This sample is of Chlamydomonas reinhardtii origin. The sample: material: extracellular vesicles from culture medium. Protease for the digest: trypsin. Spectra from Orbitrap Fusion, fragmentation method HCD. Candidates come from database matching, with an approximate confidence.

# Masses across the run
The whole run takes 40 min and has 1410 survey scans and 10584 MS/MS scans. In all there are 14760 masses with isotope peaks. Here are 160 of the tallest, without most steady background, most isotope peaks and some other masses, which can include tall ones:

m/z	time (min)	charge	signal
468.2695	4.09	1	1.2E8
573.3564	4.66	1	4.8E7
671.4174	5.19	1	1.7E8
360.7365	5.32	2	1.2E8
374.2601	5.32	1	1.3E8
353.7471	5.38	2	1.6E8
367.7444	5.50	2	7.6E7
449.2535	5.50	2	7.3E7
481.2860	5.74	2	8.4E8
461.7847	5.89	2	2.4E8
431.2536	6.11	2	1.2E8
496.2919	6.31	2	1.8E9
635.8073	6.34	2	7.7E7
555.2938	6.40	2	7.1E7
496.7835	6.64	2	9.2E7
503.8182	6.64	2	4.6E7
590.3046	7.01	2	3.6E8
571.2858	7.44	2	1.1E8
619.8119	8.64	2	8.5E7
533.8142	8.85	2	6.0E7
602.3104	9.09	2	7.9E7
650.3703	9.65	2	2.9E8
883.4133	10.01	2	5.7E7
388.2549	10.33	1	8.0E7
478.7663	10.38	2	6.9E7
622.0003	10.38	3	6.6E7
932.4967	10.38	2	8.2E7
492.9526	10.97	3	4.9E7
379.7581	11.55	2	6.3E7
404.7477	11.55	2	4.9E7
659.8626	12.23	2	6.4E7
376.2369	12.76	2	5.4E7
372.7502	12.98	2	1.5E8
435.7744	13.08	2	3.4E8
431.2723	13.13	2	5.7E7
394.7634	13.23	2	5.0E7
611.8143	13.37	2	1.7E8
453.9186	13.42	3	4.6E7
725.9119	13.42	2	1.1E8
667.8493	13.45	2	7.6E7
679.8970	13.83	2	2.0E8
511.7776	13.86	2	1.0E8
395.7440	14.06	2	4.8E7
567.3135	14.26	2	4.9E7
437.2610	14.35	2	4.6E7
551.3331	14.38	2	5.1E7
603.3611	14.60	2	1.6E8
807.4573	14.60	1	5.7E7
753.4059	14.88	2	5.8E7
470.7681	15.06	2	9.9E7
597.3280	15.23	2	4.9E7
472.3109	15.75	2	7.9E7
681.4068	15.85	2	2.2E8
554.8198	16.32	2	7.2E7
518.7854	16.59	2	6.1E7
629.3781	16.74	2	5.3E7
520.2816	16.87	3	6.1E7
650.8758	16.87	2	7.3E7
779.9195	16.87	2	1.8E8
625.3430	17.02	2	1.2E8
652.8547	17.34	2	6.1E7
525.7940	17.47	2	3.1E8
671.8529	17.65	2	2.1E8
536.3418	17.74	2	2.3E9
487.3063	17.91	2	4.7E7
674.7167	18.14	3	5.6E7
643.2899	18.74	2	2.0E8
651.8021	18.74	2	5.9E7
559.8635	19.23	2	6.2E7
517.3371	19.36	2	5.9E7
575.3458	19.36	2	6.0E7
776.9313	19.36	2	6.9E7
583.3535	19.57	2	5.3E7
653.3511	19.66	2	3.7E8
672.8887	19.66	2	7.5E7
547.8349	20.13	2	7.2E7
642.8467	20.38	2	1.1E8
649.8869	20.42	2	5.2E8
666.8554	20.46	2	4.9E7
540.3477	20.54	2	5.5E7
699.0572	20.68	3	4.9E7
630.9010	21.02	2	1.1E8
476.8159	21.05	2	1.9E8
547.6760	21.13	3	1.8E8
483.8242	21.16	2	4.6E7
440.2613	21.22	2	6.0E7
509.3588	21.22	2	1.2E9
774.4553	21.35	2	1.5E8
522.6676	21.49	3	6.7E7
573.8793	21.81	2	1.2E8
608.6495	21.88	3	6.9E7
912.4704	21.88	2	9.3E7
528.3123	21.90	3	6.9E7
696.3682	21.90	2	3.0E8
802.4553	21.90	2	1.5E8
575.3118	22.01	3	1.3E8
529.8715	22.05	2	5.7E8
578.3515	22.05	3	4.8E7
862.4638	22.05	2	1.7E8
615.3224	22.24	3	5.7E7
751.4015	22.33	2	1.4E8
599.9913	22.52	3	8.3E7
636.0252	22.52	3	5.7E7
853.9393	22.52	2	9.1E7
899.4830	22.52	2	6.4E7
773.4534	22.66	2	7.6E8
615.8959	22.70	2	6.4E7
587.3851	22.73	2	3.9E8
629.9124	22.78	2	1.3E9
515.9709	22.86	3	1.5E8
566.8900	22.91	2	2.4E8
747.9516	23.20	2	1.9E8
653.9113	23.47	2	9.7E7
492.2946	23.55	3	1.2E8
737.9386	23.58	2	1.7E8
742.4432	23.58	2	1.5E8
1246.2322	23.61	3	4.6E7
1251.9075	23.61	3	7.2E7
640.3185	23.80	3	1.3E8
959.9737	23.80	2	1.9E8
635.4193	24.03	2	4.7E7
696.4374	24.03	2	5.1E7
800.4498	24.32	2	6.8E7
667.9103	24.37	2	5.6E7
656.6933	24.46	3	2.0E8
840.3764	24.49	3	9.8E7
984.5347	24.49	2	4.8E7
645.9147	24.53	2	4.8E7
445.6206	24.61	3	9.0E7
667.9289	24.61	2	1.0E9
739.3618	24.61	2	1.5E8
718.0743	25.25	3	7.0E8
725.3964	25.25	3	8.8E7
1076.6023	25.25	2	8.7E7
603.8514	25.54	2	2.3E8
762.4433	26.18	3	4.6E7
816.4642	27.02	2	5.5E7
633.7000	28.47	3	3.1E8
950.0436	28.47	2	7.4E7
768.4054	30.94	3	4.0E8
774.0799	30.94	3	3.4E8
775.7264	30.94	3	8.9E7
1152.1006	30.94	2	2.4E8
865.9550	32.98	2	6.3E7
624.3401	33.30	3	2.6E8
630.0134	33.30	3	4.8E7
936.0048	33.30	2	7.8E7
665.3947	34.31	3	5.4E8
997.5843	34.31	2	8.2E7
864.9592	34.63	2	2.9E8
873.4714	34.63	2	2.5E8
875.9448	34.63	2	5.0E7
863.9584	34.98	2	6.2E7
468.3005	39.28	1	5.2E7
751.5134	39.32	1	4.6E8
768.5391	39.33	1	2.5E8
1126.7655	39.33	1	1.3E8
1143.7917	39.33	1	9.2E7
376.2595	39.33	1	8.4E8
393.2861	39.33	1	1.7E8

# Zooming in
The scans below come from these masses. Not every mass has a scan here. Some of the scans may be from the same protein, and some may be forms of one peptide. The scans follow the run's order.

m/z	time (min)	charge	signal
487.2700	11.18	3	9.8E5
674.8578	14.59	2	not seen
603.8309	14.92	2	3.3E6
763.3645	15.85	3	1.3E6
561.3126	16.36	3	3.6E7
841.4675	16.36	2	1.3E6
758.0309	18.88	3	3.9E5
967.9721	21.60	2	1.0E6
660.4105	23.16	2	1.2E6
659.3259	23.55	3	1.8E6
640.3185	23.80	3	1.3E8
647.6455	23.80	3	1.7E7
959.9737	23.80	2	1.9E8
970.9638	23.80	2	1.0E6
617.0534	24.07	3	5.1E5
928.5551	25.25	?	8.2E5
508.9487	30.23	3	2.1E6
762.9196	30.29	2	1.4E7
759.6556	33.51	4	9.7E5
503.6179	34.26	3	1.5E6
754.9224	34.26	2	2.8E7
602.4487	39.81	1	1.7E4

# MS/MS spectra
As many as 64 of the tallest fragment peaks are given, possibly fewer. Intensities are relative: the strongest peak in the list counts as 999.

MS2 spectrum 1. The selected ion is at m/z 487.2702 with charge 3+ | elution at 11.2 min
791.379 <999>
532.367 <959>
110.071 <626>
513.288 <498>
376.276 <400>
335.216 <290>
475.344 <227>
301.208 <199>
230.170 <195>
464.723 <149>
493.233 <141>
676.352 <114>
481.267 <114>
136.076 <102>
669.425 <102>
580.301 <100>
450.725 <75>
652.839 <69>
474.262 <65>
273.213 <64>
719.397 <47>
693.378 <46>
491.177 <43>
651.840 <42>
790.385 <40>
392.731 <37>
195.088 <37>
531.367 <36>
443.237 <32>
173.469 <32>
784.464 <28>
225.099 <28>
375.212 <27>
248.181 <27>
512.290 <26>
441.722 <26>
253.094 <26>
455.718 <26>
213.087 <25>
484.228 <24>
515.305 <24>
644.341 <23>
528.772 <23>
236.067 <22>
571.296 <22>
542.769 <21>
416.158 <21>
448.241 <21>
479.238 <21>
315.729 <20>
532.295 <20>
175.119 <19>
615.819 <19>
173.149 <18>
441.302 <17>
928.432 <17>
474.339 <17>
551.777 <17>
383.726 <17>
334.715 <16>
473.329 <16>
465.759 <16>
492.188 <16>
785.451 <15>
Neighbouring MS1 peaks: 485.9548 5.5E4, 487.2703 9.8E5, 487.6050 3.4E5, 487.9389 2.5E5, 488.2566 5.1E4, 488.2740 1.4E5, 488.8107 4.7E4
Peptide: [TMT6plex]-APDYDHGVK[TMT6plex]
Reliability: 99%
Protein: alcohol dehydrogenase (adhE, Q1RS84)
Fragment annotation: 376.276 is y1 +K[TMT6plex] | 475.344 is y2 +V | 532.367 is y3 +G | 669.425 is y4 +H | 335.216 is y4(2+) | 392.731 is y5(2+) +D | 474.262 is y6(2+) +Y | 580.301 is y8(2+) +PD | 301.208 is b1 +[TMT6plex]-A | 513.288 is b3 +PD | 676.352 is b4 +Y | 791.379 is b5 +D | 928.432 is b6 +H | 464.723 is b6(2+) | 493.233 is b7(2+) +G | 542.769 is b8(2+) +V | 383.726 is y5-H2O(2+) | 571.296 is y8-H2O(2+) | 455.718 is b6-H2O(2+) | 484.228 is b7-H2O(2+) | 273.213 is a1 | 481.267 is parent-H2O(3+) | 195.088 is int. HG | 213.087 is int. PD | 225.099 is int. DH-CO | 253.094 is int. DH | 416.158 is int. YDH | 491.177 is int. PDYD | 110.071 is immonium H | 136.076 is immonium Y | 230.170 is cleaved tag

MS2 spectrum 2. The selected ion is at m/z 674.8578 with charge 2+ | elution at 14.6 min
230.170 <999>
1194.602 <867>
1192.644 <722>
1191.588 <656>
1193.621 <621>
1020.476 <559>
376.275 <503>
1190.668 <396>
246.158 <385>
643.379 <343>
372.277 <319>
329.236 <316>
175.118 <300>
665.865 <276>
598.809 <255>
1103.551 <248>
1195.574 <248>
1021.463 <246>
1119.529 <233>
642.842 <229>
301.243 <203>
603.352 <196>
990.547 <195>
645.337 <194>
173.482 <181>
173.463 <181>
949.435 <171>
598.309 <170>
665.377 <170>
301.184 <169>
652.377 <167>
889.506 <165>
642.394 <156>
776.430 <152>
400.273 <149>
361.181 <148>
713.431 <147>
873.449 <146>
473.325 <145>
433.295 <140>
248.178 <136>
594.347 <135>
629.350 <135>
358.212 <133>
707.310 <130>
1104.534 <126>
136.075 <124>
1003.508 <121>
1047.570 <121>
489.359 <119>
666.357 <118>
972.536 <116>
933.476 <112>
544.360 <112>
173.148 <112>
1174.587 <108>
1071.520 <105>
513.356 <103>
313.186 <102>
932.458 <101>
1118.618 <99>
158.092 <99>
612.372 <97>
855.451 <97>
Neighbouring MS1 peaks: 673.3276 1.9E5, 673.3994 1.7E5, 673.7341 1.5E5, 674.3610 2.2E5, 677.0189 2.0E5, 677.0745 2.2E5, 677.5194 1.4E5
Peptide: [TMT6plex]-VALEAC[Carbamidomethyl]TQ[Deamidated]AR
Reliability: 98%
Protein: Ribulose bisphosphate carboxylase large chain (rbcL, P00877)
Fragment annotation: 175.118 is y1 +R | 246.158 is y2 +A | 707.310 is y6 | 949.435 is y8 +LE | 1020.476 is y9 +A | 329.236 is b1 +[TMT6plex]-V | 400.273 is b2 +A | 513.356 is b3 +L | 642.394 is b4 +E | 713.431 is b5 +A | 1103.551 is b8 +C[Carbamidomethyl]TQ[Deamidated] | 1174.587 is b9 +A | 158.092 is y1-NH3 | 855.451 is b6-H2O | 301.243 is a1 | 372.277 is a2 | 230.170 is cleaved tag

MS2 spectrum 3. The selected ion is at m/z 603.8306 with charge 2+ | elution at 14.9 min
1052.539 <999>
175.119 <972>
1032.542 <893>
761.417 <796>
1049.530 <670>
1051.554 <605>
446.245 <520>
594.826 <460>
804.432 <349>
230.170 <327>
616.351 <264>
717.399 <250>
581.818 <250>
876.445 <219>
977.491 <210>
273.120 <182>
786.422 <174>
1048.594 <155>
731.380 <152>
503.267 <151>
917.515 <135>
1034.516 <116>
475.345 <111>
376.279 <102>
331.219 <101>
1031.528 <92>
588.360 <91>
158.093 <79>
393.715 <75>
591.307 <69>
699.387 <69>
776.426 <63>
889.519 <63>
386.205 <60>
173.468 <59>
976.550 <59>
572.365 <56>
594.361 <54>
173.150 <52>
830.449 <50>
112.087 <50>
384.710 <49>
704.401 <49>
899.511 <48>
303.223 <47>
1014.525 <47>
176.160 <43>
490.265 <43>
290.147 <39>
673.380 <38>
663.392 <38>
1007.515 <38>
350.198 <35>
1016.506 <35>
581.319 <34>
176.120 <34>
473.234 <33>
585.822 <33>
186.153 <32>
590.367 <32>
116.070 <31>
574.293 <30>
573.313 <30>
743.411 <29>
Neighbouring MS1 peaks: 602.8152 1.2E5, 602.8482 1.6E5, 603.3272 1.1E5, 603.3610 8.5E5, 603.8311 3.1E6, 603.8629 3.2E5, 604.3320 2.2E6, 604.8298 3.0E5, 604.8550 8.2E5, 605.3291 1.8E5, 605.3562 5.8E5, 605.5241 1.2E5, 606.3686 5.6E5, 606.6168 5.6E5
Peptide: [TMT6plex]-TDGLTSLDR
Reliability: 99%
Protein: Ribulose bisphosphate carboxylase large chain (rbcL, P00877)
Fragment annotation: 175.119 is y1 +R | 290.147 is y2 +D | 490.265 is y4 +SL | 591.307 is y5 +T | 704.401 is y6 +L | 761.417 is y7 +G | 876.445 is y8 +D | 331.219 is b1 +[TMT6plex]-T | 446.245 is b2 +D | 503.267 is b3 +G | 616.351 is b4 +L | 717.399 is b5 +T | 804.432 is b6 +S | 917.515 is b7 +L | 1032.542 is b8 +D | 158.093 is y1-NH3 | 273.120 is y2-NH3 | 386.205 is y3-NH3 | 473.234 is y4-NH3 | 743.411 is y7-H2O | 699.387 is b5-H2O | 786.422 is b6-H2O | 899.511 is b7-H2O | 1014.525 is b8-H2O | 303.223 is a1 | 588.360 is a4 | 889.519 is a7 | 594.826 is parent-H2O(2+) | 112.087 is immonium R-NH3 | 230.170 is cleaved tag | 176.120 is y1 13C

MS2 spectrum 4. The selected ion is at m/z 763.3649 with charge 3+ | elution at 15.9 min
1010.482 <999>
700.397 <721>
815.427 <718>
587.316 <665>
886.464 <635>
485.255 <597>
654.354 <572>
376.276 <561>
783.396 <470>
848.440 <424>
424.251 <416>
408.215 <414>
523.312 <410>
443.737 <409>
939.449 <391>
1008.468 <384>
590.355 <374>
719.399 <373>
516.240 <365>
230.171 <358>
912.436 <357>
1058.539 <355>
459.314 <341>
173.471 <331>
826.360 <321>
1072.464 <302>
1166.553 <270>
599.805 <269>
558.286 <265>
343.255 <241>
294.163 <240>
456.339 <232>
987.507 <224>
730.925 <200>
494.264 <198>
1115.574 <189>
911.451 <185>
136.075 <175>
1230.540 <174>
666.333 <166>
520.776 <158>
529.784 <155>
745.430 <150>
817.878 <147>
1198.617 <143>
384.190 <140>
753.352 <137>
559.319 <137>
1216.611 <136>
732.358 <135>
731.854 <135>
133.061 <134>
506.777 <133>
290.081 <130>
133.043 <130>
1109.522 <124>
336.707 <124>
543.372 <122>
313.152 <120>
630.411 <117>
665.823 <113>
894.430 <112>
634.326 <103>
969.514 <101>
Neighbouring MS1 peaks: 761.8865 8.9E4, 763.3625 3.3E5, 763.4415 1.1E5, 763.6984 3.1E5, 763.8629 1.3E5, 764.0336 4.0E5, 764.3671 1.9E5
Peptide: [TMT6plex]-GHYLN[Deamidated]ATAGTC[Carbamidomethyl]EEMM[Oxidation]K[TMT6plex]
Reliability: 98%
Protein: Ribulose bisphosphate carboxylase large chain (rbcL, P00877)
Fragment annotation: 376.276 is y1 +K[TMT6plex] | 523.312 is y2 +M[Oxidation] | 654.354 is y3 +M | 783.396 is y4 +E | 912.436 is y5 +E | 1072.464 is y6 +C[Carbamidomethyl] | 1230.540 is y8 +GT | 424.251 is b2 +[TMT6plex]-GH | 587.316 is b3 +Y | 294.163 is b3(2+) | 700.397 is b4 +L | 815.427 is b5 +N[Deamidated] | 408.215 is b5(2+) | 886.464 is b6 +A | 443.737 is b6(2+) | 987.507 is b7 +T | 494.264 is b7(2+) | 1058.539 is b8 +A | 529.784 is b8(2+) | 1115.574 is b9 +G | 558.286 is b9(2+) | 1216.611 is b10 +T | 753.352 is b12(2+) +C[Carbamidomethyl]E | 817.878 is b13(2+) +E | 459.314 is y2-CH4SO | 590.355 is y3-CH4SO | 719.399 is y4-CH4SO | 848.440 is y5-CH4SO | 894.430 is y5-H2O | 1008.468 is y6-CH4SO | 1109.522 is y7-CH4SO | 969.514 is b7-H2O | 485.255 is b7-H2O(2+) | 520.776 is b8-H2O(2+) | 1198.617 is b10-H2O | 599.805 is b10-H2O(2+) | 559.319 is a3 | 290.081 is int. C[Carbamidomethyl]E | 133.043 is immonium C(cam) | 136.075 is immonium Y | 230.171 is cleaved tag

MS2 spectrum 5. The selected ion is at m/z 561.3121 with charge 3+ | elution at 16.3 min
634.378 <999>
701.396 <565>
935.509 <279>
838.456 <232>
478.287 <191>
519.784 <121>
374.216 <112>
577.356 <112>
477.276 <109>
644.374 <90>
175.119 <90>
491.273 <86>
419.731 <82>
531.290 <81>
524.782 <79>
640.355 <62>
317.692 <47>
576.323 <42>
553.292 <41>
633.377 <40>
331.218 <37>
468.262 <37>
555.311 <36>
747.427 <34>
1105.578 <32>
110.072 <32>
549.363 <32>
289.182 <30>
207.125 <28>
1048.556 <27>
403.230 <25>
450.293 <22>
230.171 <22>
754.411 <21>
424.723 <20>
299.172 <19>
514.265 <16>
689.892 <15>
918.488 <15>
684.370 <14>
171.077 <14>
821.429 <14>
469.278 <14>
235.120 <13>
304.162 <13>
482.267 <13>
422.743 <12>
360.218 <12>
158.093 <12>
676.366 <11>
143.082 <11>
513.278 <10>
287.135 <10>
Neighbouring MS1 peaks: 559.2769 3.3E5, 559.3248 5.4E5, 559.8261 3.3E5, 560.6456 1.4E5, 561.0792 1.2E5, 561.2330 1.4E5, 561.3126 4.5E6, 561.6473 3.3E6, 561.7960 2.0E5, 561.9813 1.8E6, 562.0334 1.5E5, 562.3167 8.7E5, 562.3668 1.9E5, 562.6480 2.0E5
Peptide: [TMT6plex]-TFVGP[Oxidation]PHGIQVER
Reliability: 90%
Protein: Ribulose bisphosphate carboxylase large chain (rbcL, P00877)
Fragment annotation: 175.119 is y1 +R | 304.162 is y2 +E | 403.230 is y3 +V | 531.290 is y4 +Q | 644.374 is y5 +I | 701.396 is y6 +G | 838.456 is y7 +H | 419.731 is y7(2+) | 935.509 is y8 +P | 468.262 is y8(2+) | 1048.556 is y9 +P[Oxidation] | 524.782 is y9(2+) | 1105.578 is y10 +G | 553.292 is y10(2+) | 676.366 is y12(2+) +FV | 331.218 is b1 +[TMT6plex]-T | 478.287 is b2 +F | 577.356 is b3 +V | 634.378 is b4 +G | 747.427 is b5 +P[Oxidation] | 491.273 is b7(2+) +PH | 519.784 is b8(2+) +G | 576.323 is b9(2+) +I | 640.355 is b10(2+) +Q | 689.892 is b11(2+) +V | 754.411 is b12(2+) +E | 158.093 is y1-NH3 | 287.135 is y2-NH3 | 513.278 is y4-H2O | 514.265 is y4-NH3 | 684.370 is y6-NH3 | 821.429 is y7-NH3 | 918.488 is y8-NH3 | 482.267 is b7-H2O(2+) | 450.293 is a2 | 549.363 is a3 | 555.311 is parent-H2O(3+) | 143.082 is int. GP[Oxidation]-CO | 171.077 is int. GP[Oxidation] | 207.125 is int. PH-CO | 235.120 is int. PH | 299.172 is int. GIQ | 110.072 is immonium H | 230.171 is cleaved tag

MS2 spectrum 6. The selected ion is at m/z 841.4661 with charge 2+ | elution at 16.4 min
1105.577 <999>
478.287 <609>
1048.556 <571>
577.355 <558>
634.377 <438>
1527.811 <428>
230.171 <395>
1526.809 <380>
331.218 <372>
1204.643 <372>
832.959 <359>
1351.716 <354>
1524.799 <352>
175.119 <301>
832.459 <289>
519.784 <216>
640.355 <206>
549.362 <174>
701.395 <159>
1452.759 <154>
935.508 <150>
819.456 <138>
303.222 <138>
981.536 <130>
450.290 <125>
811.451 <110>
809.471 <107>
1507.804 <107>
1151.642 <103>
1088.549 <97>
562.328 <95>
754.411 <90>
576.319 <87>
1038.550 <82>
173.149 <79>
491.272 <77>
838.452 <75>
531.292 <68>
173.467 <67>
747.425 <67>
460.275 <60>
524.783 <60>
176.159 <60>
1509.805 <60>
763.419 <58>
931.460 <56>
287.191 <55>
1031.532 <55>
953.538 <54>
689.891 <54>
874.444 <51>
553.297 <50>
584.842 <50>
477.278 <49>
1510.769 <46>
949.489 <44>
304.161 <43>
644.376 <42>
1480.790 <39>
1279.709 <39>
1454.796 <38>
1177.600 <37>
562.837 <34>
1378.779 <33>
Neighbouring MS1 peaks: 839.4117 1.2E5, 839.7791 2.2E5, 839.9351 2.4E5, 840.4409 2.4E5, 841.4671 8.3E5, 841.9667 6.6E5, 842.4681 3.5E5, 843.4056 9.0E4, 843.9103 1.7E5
Same neutral mass as scan 5, in a different charge state and at about the same time. Shared peaks include scan 5's y5, y6, y7, y8, y9, y9(2+), y10 and y10(2+).
Peptide: [TMT6plex]-TFVGP[Oxidation]PHGIQVER
Reliability: 90%
Protein: Ribulose bisphosphate carboxylase large chain (rbcL, P00877)
Fragment annotation: 175.119 is y1 +R | 304.161 is y2 +E | 531.292 is y4 +QV | 644.376 is y5 +I | 701.395 is y6 +G | 838.452 is y7 +H | 935.508 is y8 +P | 1048.556 is y9 +P[Oxidation] | 524.783 is y9(2+) | 1105.577 is y10 +G | 553.297 is y10(2+) | 1204.643 is y11 +V | 1351.716 is y12 +F | 331.218 is b1 +[TMT6plex]-T | 478.287 is b2 +F | 577.355 is b3 +V | 634.377 is b4 +G | 747.425 is b5 +P[Oxidation] | 981.536 is b7 +PH | 491.272 is b7(2+) | 1038.550 is b8 +G | 519.784 is b8(2+) | 1151.642 is b9 +I | 576.319 is b9(2+) | 1279.709 is b10 +Q | 640.355 is b10(2+) | 1378.779 is b11 +V | 689.891 is b11(2+) | 1507.804 is b12 +E | 754.411 is b12(2+) | 1031.532 is y9-NH3 | 1088.549 is y10-NH3 | 460.275 is b2-H2O | 303.222 is a1 | 450.290 is a2 | 549.362 is a3 | 953.538 is a7 | 832.459 is parent-H2O(2+) | 832.959 is parent-NH3(2+) | 230.171 is cleaved tag

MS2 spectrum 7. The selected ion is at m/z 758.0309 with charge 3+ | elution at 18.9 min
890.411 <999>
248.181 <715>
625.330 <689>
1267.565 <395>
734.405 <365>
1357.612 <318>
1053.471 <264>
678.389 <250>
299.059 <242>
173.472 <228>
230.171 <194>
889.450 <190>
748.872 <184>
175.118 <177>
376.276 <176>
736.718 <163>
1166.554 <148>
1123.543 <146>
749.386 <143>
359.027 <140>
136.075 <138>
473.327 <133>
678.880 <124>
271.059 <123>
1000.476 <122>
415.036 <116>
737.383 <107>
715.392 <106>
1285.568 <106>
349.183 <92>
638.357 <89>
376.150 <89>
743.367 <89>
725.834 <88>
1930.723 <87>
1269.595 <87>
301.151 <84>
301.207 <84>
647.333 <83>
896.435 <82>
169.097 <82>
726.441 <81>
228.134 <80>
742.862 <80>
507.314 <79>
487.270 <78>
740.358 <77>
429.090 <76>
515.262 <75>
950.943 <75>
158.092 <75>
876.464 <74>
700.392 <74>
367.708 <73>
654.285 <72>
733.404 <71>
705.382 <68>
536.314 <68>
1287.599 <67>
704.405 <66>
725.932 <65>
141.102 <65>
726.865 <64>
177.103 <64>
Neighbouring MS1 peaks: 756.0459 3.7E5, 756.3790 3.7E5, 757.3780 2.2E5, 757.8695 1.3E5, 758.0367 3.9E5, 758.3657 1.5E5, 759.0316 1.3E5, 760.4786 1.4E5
Relative to scan 4, this peptide measures about 16.00 Da lighter. Shared peaks include that scan's b4 and y1. Shifted by that mass: that scan's y2 to 507.314, y3 to 638.357, y5 to 896.435.
Peptide: [TMT6plex]-GHYLN[Deamidated]ATAGTC[Carbamidomethyl]EEMMK[TMT6plex]
Reliability: 65%
Close rivals: another sequence or form (prob. 35%)
Protein: Ribulose bisphosphate carboxylase large chain (rbcL, P00877), if the peptide is right
Fragment annotation: 376.276 is y1 +K[TMT6plex] | 507.314 is y2 +M | 638.357 is y3 +M | 896.435 is y5 +EE | 1285.568 is y9 | 700.392 is b4 | 749.386 is y4-H2O | 1267.565 is y9-H2O | 136.075 is immonium Y

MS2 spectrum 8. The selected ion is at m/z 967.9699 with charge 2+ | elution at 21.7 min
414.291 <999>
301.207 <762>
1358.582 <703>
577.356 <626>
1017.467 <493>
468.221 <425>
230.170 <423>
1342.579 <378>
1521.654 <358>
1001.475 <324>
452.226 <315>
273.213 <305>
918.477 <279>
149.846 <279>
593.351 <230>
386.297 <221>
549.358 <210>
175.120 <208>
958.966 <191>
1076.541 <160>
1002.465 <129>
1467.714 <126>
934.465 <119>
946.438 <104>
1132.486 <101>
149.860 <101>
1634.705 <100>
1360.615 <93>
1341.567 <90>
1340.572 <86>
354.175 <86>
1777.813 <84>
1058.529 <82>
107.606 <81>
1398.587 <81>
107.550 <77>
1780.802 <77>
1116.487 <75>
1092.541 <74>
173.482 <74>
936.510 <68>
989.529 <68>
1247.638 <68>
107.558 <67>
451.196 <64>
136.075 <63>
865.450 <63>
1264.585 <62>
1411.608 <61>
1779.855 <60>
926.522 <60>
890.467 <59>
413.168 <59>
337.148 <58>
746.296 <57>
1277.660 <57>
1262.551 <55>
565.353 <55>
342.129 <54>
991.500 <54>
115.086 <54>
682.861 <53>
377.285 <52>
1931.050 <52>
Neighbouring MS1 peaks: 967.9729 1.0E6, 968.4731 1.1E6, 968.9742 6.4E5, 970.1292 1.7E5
Peptide: no confident match

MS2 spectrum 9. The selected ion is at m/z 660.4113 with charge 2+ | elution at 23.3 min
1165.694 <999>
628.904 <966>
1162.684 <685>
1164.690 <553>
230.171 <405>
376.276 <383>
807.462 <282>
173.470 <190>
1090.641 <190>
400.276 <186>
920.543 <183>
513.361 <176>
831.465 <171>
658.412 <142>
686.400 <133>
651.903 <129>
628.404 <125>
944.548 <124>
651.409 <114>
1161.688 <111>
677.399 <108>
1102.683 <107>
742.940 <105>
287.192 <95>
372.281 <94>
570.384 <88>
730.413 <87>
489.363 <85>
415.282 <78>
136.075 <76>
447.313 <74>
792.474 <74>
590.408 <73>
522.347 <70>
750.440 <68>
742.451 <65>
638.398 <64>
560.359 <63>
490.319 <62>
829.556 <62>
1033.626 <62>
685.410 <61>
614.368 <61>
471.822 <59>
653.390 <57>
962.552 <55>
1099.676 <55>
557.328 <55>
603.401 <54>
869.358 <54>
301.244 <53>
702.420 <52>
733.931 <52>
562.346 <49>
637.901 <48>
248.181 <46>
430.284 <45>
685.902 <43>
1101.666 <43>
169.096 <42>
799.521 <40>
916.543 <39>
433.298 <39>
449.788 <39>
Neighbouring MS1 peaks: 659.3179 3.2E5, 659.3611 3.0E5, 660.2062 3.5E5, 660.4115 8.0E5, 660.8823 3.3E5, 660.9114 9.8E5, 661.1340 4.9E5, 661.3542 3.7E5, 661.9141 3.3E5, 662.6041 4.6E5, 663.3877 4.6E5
Peptide: [TMT6plex]-GLLGC[Carbamidomethyl]TIK[TMT6plex]
Reliability: 99%
Protein: Ribulose bisphosphate carboxylase large chain (rbcL, P00877)
Fragment annotation: 376.276 is y1 +K[TMT6plex] | 489.363 is y2 +I | 590.408 is y3 +T | 750.440 is y4 +C[Carbamidomethyl] | 807.462 is y5 +G | 920.543 is y6 +L | 1033.626 is y7 +L | 287.192 is b1 +[TMT6plex]-G | 400.276 is b2 +L | 513.361 is b3 +L | 570.384 is b4 +G | 730.413 is b5 +C[Carbamidomethyl] | 831.465 is b6 +T | 944.548 is b7 +I | 372.281 is a2 | 702.420 is a5 | 651.409 is parent-H2O(2+) | 651.903 is parent-NH3(2+) | 230.171 is cleaved tag

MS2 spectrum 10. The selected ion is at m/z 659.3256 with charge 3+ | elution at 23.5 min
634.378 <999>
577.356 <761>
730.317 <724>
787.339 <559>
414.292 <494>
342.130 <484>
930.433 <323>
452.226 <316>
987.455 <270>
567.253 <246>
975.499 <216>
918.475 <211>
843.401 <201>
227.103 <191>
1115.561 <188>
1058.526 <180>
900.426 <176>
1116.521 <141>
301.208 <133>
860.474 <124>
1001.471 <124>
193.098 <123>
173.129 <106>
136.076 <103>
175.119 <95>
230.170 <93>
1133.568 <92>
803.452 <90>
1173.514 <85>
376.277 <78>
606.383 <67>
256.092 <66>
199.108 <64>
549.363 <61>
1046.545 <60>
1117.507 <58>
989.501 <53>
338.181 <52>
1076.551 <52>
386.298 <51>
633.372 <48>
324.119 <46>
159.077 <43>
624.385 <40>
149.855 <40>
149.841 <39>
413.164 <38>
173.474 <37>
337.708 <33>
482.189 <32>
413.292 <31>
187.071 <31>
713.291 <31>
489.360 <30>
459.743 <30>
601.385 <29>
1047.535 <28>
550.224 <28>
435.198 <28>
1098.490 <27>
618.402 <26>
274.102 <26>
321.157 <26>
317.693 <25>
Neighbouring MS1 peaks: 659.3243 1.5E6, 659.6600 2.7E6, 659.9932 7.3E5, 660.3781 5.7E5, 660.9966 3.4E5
Peptide: [TMT6plex]-ALYPED[Carbamidomethyl]ASIYDNYR
Reliability: 60%
Close rivals: [TMT6plex]-ALYPE[Carbamidomethyl]DASIYDNYR (prob. 10%); another sequence or form (prob. 30%)
Positional isomers that this scan does not fully resolve.
Protein: Uncharacterized protein (CHLRE_17g708750v5, A0A2K3CPG2), if the peptide is right
Fragment annotation under the best match: 175.119 is y1 +R | 338.181 is y2 +Y | 452.226 is y3 +N | 567.253 is y4 +D | 730.317 is y5 +Y | 843.401 is y6 +I | 930.433 is y7 +S | 1001.471 is y8 +A | 1173.514 is y9 +D[Carbamidomethyl] | 301.208 is b1 +[TMT6plex]-A | 414.292 is b2 +L | 577.356 is b3 +Y | 803.452 is b5 +PE | 975.499 is b6 +D[Carbamidomethyl] | 1046.545 is b7 +A | 1133.568 is b8 +S | 321.157 is y2-NH3 | 435.198 is y3-NH3 | 550.224 is y4-NH3 | 713.291 is y5-NH3 | 1115.561 is b8-H2O | 386.298 is a2 | 549.363 is a3 | 159.077 is int. AS | 199.108 is int. PE-CO | 227.103 is int. PE | 136.076 is immonium Y | 230.170 is cleaved tag

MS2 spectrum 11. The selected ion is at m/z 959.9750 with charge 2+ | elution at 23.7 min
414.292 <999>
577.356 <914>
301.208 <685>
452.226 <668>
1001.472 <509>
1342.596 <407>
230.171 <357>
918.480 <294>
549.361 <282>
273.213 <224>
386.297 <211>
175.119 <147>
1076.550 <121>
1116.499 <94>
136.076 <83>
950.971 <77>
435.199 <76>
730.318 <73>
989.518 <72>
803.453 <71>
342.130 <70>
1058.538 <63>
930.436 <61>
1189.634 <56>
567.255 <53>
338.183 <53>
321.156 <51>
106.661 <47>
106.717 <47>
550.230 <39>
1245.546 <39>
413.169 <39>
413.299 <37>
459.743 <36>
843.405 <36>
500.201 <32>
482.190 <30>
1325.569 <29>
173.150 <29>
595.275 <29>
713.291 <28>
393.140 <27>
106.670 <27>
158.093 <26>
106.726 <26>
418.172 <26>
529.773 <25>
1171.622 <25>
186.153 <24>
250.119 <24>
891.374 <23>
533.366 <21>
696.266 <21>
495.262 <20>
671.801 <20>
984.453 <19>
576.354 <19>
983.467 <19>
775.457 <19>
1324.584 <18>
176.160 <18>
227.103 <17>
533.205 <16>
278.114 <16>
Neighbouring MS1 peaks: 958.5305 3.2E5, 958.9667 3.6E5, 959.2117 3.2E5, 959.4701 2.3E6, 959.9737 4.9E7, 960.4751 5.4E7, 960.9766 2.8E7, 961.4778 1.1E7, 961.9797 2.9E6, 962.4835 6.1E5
Peptide: [TMT6plex]-ALYPEDASIYDNYR
Reliability: 99%
Protein: Uncharacterized protein (CHLRE_17g708750v5, A0A2K3CPG2)
Fragment annotation: 175.119 is y1 +R | 338.183 is y2 +Y | 452.226 is y3 +N | 567.255 is y4 +D | 730.318 is y5 +Y | 843.405 is y6 +I | 930.436 is y7 +S | 1001.472 is y8 +A | 1116.499 is y9 +D | 1245.546 is y10 +E | 1342.596 is y11 +P | 671.801 is y11(2+) | 301.208 is b1 +[TMT6plex]-A | 414.292 is b2 +L | 577.356 is b3 +Y | 803.453 is b5 +PE | 918.480 is b6 +D | 989.518 is b7 +A | 1076.550 is b8 +S | 1189.634 is b9 +I | 158.093 is y1-NH3 | 321.156 is y2-NH3 | 435.199 is y3-NH3 | 550.230 is y4-NH3 | 713.291 is y5-NH3 | 983.467 is y8-H2O | 984.453 is y8-NH3 | 1324.584 is y11-H2O | 1325.569 is y11-NH3 | 1058.538 is b8-H2O | 1171.622 is b9-H2O | 273.213 is a1 | 386.297 is a2 | 549.361 is a3 | 775.457 is a5 | 950.971 is parent-H2O(2+) | 227.103 is int. PE | 250.119 is int. NY-CO | 278.114 is int. NY | 342.130 is int. PED | 393.140 is int. YDN | 413.169 is int. PEDA | 500.201 is int. PEDAS | 136.076 is immonium Y | 230.171 is cleaved tag

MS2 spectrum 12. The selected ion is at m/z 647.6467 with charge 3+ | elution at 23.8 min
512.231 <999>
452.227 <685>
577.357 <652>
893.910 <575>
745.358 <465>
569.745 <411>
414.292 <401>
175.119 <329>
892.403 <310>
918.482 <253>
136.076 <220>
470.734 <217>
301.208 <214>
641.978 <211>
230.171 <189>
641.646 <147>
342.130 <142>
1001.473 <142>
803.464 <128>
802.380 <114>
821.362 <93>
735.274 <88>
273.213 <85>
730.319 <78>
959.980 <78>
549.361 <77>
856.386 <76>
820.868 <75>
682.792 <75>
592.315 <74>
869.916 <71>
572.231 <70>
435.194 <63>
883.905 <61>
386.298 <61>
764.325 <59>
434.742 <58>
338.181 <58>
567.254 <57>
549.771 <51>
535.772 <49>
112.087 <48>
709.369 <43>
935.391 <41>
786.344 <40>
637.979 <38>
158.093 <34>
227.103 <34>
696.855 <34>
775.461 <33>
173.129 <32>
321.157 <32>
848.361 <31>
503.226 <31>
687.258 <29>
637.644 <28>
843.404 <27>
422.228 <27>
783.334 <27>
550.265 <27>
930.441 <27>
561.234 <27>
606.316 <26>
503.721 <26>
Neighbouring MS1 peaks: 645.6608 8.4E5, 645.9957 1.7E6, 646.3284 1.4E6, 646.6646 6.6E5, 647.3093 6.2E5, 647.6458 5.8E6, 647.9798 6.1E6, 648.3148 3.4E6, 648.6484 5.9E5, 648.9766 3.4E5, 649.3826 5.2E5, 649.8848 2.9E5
Against scan 11, this peptide measures about 21.98 Da heavier. Recurring here: that scan's y1, y2, y3, y4, y5, y6, y7 and y8. Moved by the same mass, divided by the ion's charge: that scan's y11(2+) to 682.792.
Peptide: [TMT6plex]-ALYPEDASIYDNYR plus a sodium ion in place of a proton (+21.982 Da), site not determined
Reliability: 90%
Protein: Uncharacterized protein (CHLRE_17g708750v5, A0A2K3CPG2)
Fragment annotation: 175.119 is y1 +R | 338.181 is y2 +Y | 452.227 is y3 +N | 567.254 is y4 +D | 730.319 is y5 +Y | 843.404 is y6 +I | 930.441 is y7 +S | 1001.473 is y8 +A | 569.745 is y9(2+) +D[Cation:Na] | 682.792 is y11(2+) +PE | 764.325 is y12(2+) +Y | 820.868 is y13(2+) +L | 301.208 is b1 +[TMT6plex]-A | 414.292 is b2 +L | 577.357 is b3 +Y | 158.093 is y1-NH3 | 321.157 is y2-NH3 | 561.234 is y9-NH3(2+) | 273.213 is a1 | 386.298 is a2 | 549.361 is a3 | 641.646 is parent-H2O(3+) | 641.978 is parent-NH3(3+) | 227.103 is int. PE | 112.087 is immonium R-NH3 | 136.076 is immonium Y | 230.171 is cleaved tag

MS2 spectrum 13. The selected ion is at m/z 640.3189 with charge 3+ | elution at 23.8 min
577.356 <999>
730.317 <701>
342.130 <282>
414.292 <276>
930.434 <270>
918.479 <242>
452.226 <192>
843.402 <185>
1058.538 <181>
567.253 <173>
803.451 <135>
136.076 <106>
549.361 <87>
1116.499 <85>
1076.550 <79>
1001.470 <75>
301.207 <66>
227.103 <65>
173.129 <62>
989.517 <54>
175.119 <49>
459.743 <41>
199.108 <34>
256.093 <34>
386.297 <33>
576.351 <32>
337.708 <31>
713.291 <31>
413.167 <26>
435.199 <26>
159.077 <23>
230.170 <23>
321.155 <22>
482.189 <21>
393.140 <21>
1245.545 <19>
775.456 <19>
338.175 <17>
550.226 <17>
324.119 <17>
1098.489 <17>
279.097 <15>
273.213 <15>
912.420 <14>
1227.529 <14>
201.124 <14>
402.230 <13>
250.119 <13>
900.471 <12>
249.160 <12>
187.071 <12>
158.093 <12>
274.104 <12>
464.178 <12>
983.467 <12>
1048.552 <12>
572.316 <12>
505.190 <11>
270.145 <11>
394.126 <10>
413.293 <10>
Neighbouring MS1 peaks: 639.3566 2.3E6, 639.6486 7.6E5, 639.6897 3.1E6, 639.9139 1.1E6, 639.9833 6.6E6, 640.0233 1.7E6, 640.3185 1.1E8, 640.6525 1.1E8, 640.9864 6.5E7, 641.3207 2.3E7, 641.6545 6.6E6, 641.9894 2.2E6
The same neutral mass as scan 11, at another charge and at about the same time. Shared peaks include scan 11's y3, y4, y5, y6, y7, y8, y9 and y10.
Peptide: [TMT6plex]-ALYPEDASIYDNYR
Reliability: 99%
Protein: Uncharacterized protein (CHLRE_17g708750v5, A0A2K3CPG2)
Fragment annotation: 175.119 is y1 +R | 452.226 is y3 +NY | 567.253 is y4 +D | 730.317 is y5 +Y | 843.402 is y6 +I | 930.434 is y7 +S | 1001.470 is y8 +A | 1116.499 is y9 +D | 1245.545 is y10 +E | 301.207 is b1 +[TMT6plex]-A | 414.292 is b2 +L | 577.356 is b3 +Y | 803.451 is b5 +PE | 918.479 is b6 +D | 989.517 is b7 +A | 1076.550 is b8 +S | 158.093 is y1-NH3 | 321.155 is y2-NH3 | 435.199 is y3-NH3 | 550.226 is y4-NH3 | 713.291 is y5-NH3 | 912.420 is y7-H2O | 983.467 is y8-H2O | 1098.489 is y9-H2O | 1227.529 is y10-H2O | 900.471 is b6-H2O | 1058.538 is b8-H2O | 273.213 is a1 | 386.297 is a2 | 549.361 is a3 | 775.456 is a5 | 1048.552 is a8 | 159.077 is int. AS | 173.129 is int. SI-CO | 187.071 is int. DA | 199.108 is int. PE-CO | 201.124 is int. SI | 227.103 is int. PE | 256.093 is int. DAS-H2O | 274.104 is int. DAS | 279.097 is int. YD | 324.119 is int. PED-H2O | 342.130 is int. PED | 393.140 is int. YDN | 413.167 is int. PEDA | 505.190 is int. YPED | 136.076 is immonium Y | 230.170 is cleaved tag

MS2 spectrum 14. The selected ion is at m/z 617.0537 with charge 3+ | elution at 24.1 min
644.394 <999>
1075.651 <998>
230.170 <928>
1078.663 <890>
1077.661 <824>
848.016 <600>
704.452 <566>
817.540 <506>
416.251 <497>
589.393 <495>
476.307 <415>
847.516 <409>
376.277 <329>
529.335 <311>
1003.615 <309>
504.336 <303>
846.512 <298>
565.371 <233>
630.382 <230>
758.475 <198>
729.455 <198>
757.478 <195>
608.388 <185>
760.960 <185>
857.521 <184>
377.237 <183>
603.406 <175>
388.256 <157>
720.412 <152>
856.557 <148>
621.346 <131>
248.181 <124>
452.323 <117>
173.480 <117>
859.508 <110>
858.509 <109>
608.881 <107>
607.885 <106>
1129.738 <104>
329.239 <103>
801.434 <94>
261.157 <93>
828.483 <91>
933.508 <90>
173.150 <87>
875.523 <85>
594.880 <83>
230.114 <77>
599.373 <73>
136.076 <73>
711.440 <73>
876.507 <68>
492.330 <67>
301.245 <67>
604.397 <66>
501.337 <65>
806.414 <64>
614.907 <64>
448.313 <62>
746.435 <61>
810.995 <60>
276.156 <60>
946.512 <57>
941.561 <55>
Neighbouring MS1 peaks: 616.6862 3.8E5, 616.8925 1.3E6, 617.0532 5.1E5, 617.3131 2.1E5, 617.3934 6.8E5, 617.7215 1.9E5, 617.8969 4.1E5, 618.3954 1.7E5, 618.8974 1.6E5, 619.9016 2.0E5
Peptide: [TMT6plex]-VYEVPELGK[TMT6plex]K[TMT6plex]
Reliability: 90%
Protein: alcohol dehydrogenase (adhE, Q1RS84)
Fragment annotation: 376.277 is y1 +K[TMT6plex] | 452.323 is y4(2+) +LGK[TMT6plex] | 1129.738 is y6 +PE | 565.371 is y6(2+) | 614.907 is y7(2+) +V | 760.960 is y9(2+) +YE | 329.239 is b1 +[TMT6plex]-V | 621.346 is b3 +YE | 720.412 is b4 +V | 946.512 is b6 +PE | 301.245 is a1 | 136.076 is immonium Y | 230.170 is cleaved tag

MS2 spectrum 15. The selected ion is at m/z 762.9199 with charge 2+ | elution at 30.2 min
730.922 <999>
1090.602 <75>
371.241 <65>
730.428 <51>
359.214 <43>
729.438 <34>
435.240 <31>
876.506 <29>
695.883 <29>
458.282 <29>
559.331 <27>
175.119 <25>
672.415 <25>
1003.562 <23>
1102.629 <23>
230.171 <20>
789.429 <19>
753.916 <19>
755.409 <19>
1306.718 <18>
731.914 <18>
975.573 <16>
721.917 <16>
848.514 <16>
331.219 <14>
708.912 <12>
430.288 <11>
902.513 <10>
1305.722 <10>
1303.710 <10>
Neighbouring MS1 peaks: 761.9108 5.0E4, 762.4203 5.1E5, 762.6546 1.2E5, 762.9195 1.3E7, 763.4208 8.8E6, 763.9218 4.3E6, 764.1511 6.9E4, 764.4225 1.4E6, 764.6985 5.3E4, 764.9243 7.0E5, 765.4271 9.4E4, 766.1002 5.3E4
Peptide: [TMT6plex]-EVTLGFVDLM[Oxidation]R
Reliability: 99%
Protein: Ribulose bisphosphate carboxylase large chain (rbcL, P00877)
Fragment annotation: 175.119 is y1 +R | 435.240 is y3 +LM[Oxidation] | 359.214 is b1 +[TMT6plex]-E | 458.282 is b2 +V | 559.331 is b3 +T | 672.415 is b4 +L | 729.438 is b5 +G | 876.506 is b6 +F | 975.573 is b7 +V | 1090.602 is b8 +D | 371.241 is y3-CH4SO | 789.429 is y7-CH4SO | 902.513 is y8-CH4SO | 1003.562 is y9-CH4SO | 1102.629 is y10-CH4SO | 331.219 is a1 | 430.288 is a2 | 848.514 is a6 | 730.922 is parent-CH4SO(2+) | 753.916 is parent-H2O(2+) | 230.171 is cleaved tag

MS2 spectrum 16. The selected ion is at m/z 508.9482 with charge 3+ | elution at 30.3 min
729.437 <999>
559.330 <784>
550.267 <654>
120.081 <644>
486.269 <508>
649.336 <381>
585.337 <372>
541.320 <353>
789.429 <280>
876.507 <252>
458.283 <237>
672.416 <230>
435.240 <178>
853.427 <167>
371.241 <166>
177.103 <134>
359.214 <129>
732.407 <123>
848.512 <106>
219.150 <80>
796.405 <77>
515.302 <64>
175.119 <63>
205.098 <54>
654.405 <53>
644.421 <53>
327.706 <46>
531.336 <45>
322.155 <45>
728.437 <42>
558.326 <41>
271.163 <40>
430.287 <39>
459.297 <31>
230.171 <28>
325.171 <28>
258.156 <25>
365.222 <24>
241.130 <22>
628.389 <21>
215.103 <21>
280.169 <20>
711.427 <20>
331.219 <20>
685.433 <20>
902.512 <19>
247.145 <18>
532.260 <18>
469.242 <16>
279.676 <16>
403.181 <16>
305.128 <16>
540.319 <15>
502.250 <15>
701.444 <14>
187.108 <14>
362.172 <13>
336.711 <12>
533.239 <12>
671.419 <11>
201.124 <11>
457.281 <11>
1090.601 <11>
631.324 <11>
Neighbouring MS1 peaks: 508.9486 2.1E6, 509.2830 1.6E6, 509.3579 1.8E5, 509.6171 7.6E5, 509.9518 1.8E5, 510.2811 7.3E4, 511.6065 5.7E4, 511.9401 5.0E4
Same neutral mass as scan 15, in a different charge state and at about the same time. Shared peaks include scan 15's b2, b3, b4, b5, b6, b8, y1 and y3.
Peptide: [TMT6plex]-EVTLGFVDLM[Oxidation]R
Reliability: 99%
Protein: Ribulose bisphosphate carboxylase large chain (rbcL, P00877)
Fragment annotation: 175.119 is y1 +R | 322.155 is y2 +M[Oxidation] | 435.240 is y3 +L | 550.267 is y4 +D | 649.336 is y5 +V | 325.171 is y5(2+) | 796.405 is y6 +F | 853.427 is y7 +G | 359.214 is b1 +[TMT6plex]-E | 458.283 is b2 +V | 559.330 is b3 +T | 672.416 is b4 +L | 729.437 is b5 +G | 876.507 is b6 +F | 1090.601 is b8 +VD | 258.156 is y2-CH4SO | 305.128 is y2-NH3 | 371.241 is y3-CH4SO | 486.269 is y4-CH4SO | 532.260 is y4-H2O | 533.239 is y4-NH3 | 585.337 is y5-CH4SO | 631.324 is y5-H2O | 732.407 is y6-CH4SO | 789.429 is y7-CH4SO | 902.512 is y8-CH4SO | 541.320 is b3-H2O | 654.405 is b4-H2O | 711.427 is b5-H2O | 331.219 is a1 | 430.287 is a2 | 531.336 is a3 | 644.421 is a4 | 701.444 is a5 | 848.512 is a6 | 177.103 is int. GF-CO | 187.108 is int. VD-CO | 201.124 is int. VT | 205.098 is int. GF | 215.103 is int. VD | 219.150 is int. FV-CO | 247.145 is int. FV | 362.172 is int. FVD | 120.081 is immonium F | 230.171 is cleaved tag

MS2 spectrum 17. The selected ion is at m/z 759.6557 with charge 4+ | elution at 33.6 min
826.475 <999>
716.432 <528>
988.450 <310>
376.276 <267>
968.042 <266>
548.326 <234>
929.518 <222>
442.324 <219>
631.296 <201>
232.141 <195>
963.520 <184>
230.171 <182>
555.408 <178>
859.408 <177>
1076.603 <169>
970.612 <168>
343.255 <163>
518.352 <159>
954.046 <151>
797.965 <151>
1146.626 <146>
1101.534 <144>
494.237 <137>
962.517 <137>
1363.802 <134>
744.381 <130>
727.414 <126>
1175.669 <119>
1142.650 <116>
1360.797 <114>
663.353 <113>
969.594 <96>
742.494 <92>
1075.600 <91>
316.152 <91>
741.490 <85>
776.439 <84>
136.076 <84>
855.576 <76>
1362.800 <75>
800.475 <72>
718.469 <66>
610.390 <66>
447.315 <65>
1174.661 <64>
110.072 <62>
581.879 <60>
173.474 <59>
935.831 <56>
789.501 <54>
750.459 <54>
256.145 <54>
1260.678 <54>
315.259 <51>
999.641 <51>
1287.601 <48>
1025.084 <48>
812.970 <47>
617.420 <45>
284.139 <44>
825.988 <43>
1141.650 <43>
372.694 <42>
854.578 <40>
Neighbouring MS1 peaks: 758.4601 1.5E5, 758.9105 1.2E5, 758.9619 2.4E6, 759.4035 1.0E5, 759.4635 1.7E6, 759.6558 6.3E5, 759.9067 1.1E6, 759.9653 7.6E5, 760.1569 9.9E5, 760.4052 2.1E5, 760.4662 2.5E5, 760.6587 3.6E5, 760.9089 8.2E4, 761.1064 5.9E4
Peptide: [TMT6plex]-VTIIRPPGVGPDYGPWIEDIHFDGR
Reliability: 98%
Protein: Uncharacterized protein (CHLRE_17g708750v5, A0A2K3CPG2)
Fragment annotation: 232.141 is y2 +GR | 494.237 is y4 +FD | 631.296 is y5 +H | 316.152 is y5(2+) | 744.381 is y6 +I | 372.694 is y6(2+) | 859.408 is y7 +D | 988.450 is y8 +E | 1101.534 is y9 +I | 581.879 is b9(2+) | 610.390 is b10(2+) +G | 716.432 is b12(2+) +PD | 797.965 is b13(2+) +Y | 826.475 is b14(2+) +G | 968.042 is b16(2+) +PW | 1146.626 is b19(2+) +IED | 256.145 is int. PW-CO | 284.139 is int. PW | 110.072 is immonium H | 136.076 is immonium Y | 230.171 is cleaved tag

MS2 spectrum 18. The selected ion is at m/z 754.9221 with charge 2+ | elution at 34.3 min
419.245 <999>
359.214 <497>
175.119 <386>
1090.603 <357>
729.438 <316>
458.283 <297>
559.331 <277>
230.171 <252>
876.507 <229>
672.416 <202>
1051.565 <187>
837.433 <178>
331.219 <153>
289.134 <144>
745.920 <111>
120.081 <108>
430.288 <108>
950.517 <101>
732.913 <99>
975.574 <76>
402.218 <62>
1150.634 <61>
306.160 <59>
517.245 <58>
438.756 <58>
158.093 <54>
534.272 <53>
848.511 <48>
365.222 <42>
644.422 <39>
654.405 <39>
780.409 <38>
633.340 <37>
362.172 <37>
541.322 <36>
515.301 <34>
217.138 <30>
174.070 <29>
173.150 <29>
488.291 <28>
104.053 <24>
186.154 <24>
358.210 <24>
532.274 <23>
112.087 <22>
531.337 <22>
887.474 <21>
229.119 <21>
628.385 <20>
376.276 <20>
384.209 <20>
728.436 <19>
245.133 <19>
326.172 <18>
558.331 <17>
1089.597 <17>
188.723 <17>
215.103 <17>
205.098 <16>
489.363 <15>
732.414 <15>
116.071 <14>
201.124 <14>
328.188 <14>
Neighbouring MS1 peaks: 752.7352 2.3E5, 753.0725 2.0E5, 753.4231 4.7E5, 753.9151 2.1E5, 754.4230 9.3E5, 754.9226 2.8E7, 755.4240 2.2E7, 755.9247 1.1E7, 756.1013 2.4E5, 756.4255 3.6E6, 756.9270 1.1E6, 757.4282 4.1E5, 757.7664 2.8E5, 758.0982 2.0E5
Compared with scan 16, this peptide measures about 15.99 Da lighter. Shared peaks include scan 16's b1, b2, b3, b4, b5, b6, b8 and y1. Moved by the same mass: that scan's y2 to 306.160, y3 to 419.245, y4 to 534.272, y5 to 633.340, y6 to 780.409.
Peptide: [TMT6plex]-EVTLGFVDLMR
Reliability: 99%
Protein: Ribulose bisphosphate carboxylase large chain (rbcL, P00877)
Fragment annotation: 175.119 is y1 +R | 306.160 is y2 +M | 419.245 is y3 +L | 534.272 is y4 +D | 633.340 is y5 +V | 780.409 is y6 +F | 837.433 is y7 +G | 950.517 is y8 +L | 1051.565 is y9 +T | 1150.634 is y10 +V | 359.214 is b1 +[TMT6plex]-E | 458.283 is b2 +V | 559.331 is b3 +T | 672.416 is b4 +L | 729.438 is b5 +G | 876.507 is b6 +F | 975.574 is b7 +V | 1090.603 is b8 +D | 158.093 is y1-NH3 | 289.134 is y2-NH3 | 402.218 is y3-NH3 | 517.245 is y4-NH3 | 541.322 is b3-H2O | 654.405 is b4-H2O | 331.219 is a1 | 430.288 is a2 | 531.337 is a3 | 644.422 is a4 | 848.511 is a6 | 745.920 is parent-H2O(2+) | 201.124 is int. VT | 205.098 is int. GF | 215.103 is int. VD | 217.138 is int. LM-CO | 229.119 is int. DL | 245.133 is int. LM | 328.188 is int. VDL | 362.172 is int. FVD | 104.053 is immonium M | 112.087 is immonium R-NH3 | 120.081 is immonium F | 230.171 is cleaved tag

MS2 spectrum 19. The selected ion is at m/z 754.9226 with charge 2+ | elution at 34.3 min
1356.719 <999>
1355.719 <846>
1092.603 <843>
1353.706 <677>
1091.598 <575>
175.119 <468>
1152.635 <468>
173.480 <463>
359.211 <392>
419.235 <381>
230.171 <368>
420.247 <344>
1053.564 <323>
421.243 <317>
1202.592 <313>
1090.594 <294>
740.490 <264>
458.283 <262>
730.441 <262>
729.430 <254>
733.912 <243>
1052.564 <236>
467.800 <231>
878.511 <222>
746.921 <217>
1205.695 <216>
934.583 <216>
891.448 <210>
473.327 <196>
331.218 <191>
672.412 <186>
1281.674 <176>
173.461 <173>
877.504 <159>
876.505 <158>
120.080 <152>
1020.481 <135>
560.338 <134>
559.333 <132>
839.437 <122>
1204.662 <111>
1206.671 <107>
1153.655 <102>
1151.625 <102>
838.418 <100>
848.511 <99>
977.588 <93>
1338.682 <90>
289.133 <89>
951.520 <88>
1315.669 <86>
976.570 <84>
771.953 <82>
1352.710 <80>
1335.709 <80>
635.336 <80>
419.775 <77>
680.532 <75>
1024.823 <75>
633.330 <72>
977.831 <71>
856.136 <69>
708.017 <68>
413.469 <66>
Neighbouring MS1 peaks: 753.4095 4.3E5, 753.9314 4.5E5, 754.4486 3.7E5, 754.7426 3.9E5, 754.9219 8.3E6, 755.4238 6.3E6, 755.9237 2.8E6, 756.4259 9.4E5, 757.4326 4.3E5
The same precursor as scan 18 and at about the same time. The peaks in common include scan 18's b3, b4, b5, b6, b8, y1, y3 and y5.
Peptide: [TMT6plex]-EVTLGFVDLMR
Reliability: 99%
Protein: Ribulose bisphosphate carboxylase large chain (rbcL, P00877)
Fragment annotation: 175.119 is y1 +R | 419.235 is y3 +LM | 633.330 is y5 +VD | 359.211 is b1 +[TMT6plex]-E | 458.283 is b2 +V | 559.333 is b3 +T | 672.412 is b4 +L | 729.430 is b5 +G | 876.505 is b6 +F | 1090.594 is b8 +VD | 289.133 is y2-NH3 | 331.218 is a1 | 848.511 is a6 | 120.080 is immonium F | 230.171 is cleaved tag | 877.504 is b6 13C

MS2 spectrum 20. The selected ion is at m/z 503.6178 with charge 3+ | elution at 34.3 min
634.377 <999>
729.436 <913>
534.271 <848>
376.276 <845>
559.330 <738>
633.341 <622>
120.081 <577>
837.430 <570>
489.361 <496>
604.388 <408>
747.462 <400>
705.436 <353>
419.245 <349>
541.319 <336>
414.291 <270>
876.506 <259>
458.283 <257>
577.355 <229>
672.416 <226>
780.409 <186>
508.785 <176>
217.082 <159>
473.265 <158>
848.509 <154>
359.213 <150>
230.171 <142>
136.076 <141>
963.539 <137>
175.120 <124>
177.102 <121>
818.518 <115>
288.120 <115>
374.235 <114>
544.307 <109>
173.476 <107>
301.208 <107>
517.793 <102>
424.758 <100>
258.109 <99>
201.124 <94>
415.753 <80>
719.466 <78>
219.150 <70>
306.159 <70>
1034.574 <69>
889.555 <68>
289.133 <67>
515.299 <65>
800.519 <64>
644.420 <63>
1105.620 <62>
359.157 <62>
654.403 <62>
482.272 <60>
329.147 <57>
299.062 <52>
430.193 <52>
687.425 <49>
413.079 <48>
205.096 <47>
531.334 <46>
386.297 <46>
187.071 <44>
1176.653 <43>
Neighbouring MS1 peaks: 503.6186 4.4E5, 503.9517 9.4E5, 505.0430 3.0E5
The same neutral mass as scan 19, in a different charge state and at about the same time. Recurring here: scan 19's b2, b3, b4, b5, b6, y1, y3 and y5.
Peptide: [TMT6plex]-EVTLGFVDLMR
Reliability: 99%
Protein: Ribulose bisphosphate carboxylase large chain (rbcL, P00877)
Fragment annotation: 175.120 is y1 +R | 306.159 is y2 +M | 419.245 is y3 +L | 534.271 is y4 +D | 633.341 is y5 +V | 780.409 is y6 +F | 837.430 is y7 +G | 359.213 is b1 +[TMT6plex]-E | 458.283 is b2 +V | 559.330 is b3 +T | 672.416 is b4 +L | 729.436 is b5 +G | 876.506 is b6 +F | 289.133 is y2-NH3 | 541.319 is b3-H2O | 654.403 is b4-H2O | 531.334 is a3 | 644.420 is a4 | 848.509 is a6 | 177.102 is int. GF-CO | 201.124 is int. VT | 205.096 is int. GF | 120.081 is immonium F | 230.171 is cleaved tag

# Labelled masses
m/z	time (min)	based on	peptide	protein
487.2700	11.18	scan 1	[TMT6plex]-APDYDHGVK[TMT6plex]	adhE
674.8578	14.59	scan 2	[TMT6plex]-VALEAC[Carbamidomethyl]TQ[Deamidated]AR	rbcL
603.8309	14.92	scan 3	[TMT6plex]-TDGLTSLDR	rbcL
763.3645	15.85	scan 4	[TMT6plex]-GHYLN[Deamidated]ATAGTC[Carbamidomethyl]EEMM[Oxidation]K[TMT6plex]	rbcL
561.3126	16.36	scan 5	[TMT6plex]-TFVGP[Oxidation]PHGIQVER	rbcL
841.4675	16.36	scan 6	[TMT6plex]-TFVGP[Oxidation]PHGIQVER	rbcL
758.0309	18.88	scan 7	[TMT6plex]-GHYLN[Deamidated]ATAGTC[Carbamidomethyl]EEMMK[TMT6plex] (uncertain)	rbcL, if the peptide is right
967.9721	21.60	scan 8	not assigned	-
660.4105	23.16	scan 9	[TMT6plex]-GLLGC[Carbamidomethyl]TIK[TMT6plex]	rbcL
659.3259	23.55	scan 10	[TMT6plex]-ALYPED[Carbamidomethyl]ASIYDNYR (uncertain)	Uncharacterized protein (A0A2K3CPG2), if the peptide is right
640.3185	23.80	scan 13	[TMT6plex]-ALYPEDASIYDNYR	Uncharacterized protein (A0A2K3CPG2)
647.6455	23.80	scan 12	[TMT6plex]-ALYPEDASIYDNYR + a sodium ion in place of a proton (+21.982 Da) (site open)	Uncharacterized protein (A0A2K3CPG2)
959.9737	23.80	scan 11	[TMT6plex]-ALYPEDASIYDNYR	Uncharacterized protein (A0A2K3CPG2)
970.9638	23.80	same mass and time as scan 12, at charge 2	[TMT6plex]-ALYPEDASIYDNYR with a sodium ion in place of a proton (+21.982 Da); the site is not settled	Uncharacterized protein (A0A2K3CPG2)
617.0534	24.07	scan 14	[TMT6plex]-VYEVPELGK[TMT6plex]K[TMT6plex]	adhE
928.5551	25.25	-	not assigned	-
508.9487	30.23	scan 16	[TMT6plex]-EVTLGFVDLM[Oxidation]R	rbcL
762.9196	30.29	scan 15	[TMT6plex]-EVTLGFVDLM[Oxidation]R	rbcL
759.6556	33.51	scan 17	[TMT6plex]-VTIIRPPGVGPDYGPWIEDIHFDGR	Uncharacterized protein (A0A2K3CPG2)
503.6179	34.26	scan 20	[TMT6plex]-EVTLGFVDLMR	rbcL
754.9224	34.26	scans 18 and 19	[TMT6plex]-EVTLGFVDLMR	rbcL
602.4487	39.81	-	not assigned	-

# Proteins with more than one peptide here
- Scans 1 and 14: 2 peptides of alcohol dehydrogenase (adhE, Q1RS84). These scans cover residues 423-431 and 654-663 of its 954 residues.
- Scans 2, 3, 4, 5, 6, 9, 15, 16, 18, 19 and 20: 6 peptides of Ribulose bisphosphate carboxylase large chain (rbcL, P00877). These scans cover residues 71-79, 147-159, 168-175, 237-252, 340-350 and 422-431 of its 475 residues. Scan 7 may belong here too.
- Scans 11, 12, 13 and 17: 2 peptides of Uncharacterized protein (CHLRE_17g708750v5, A0A2K3CPG2). These scans cover residues 268-306 of its 314 residues. Scan 10 may belong here too.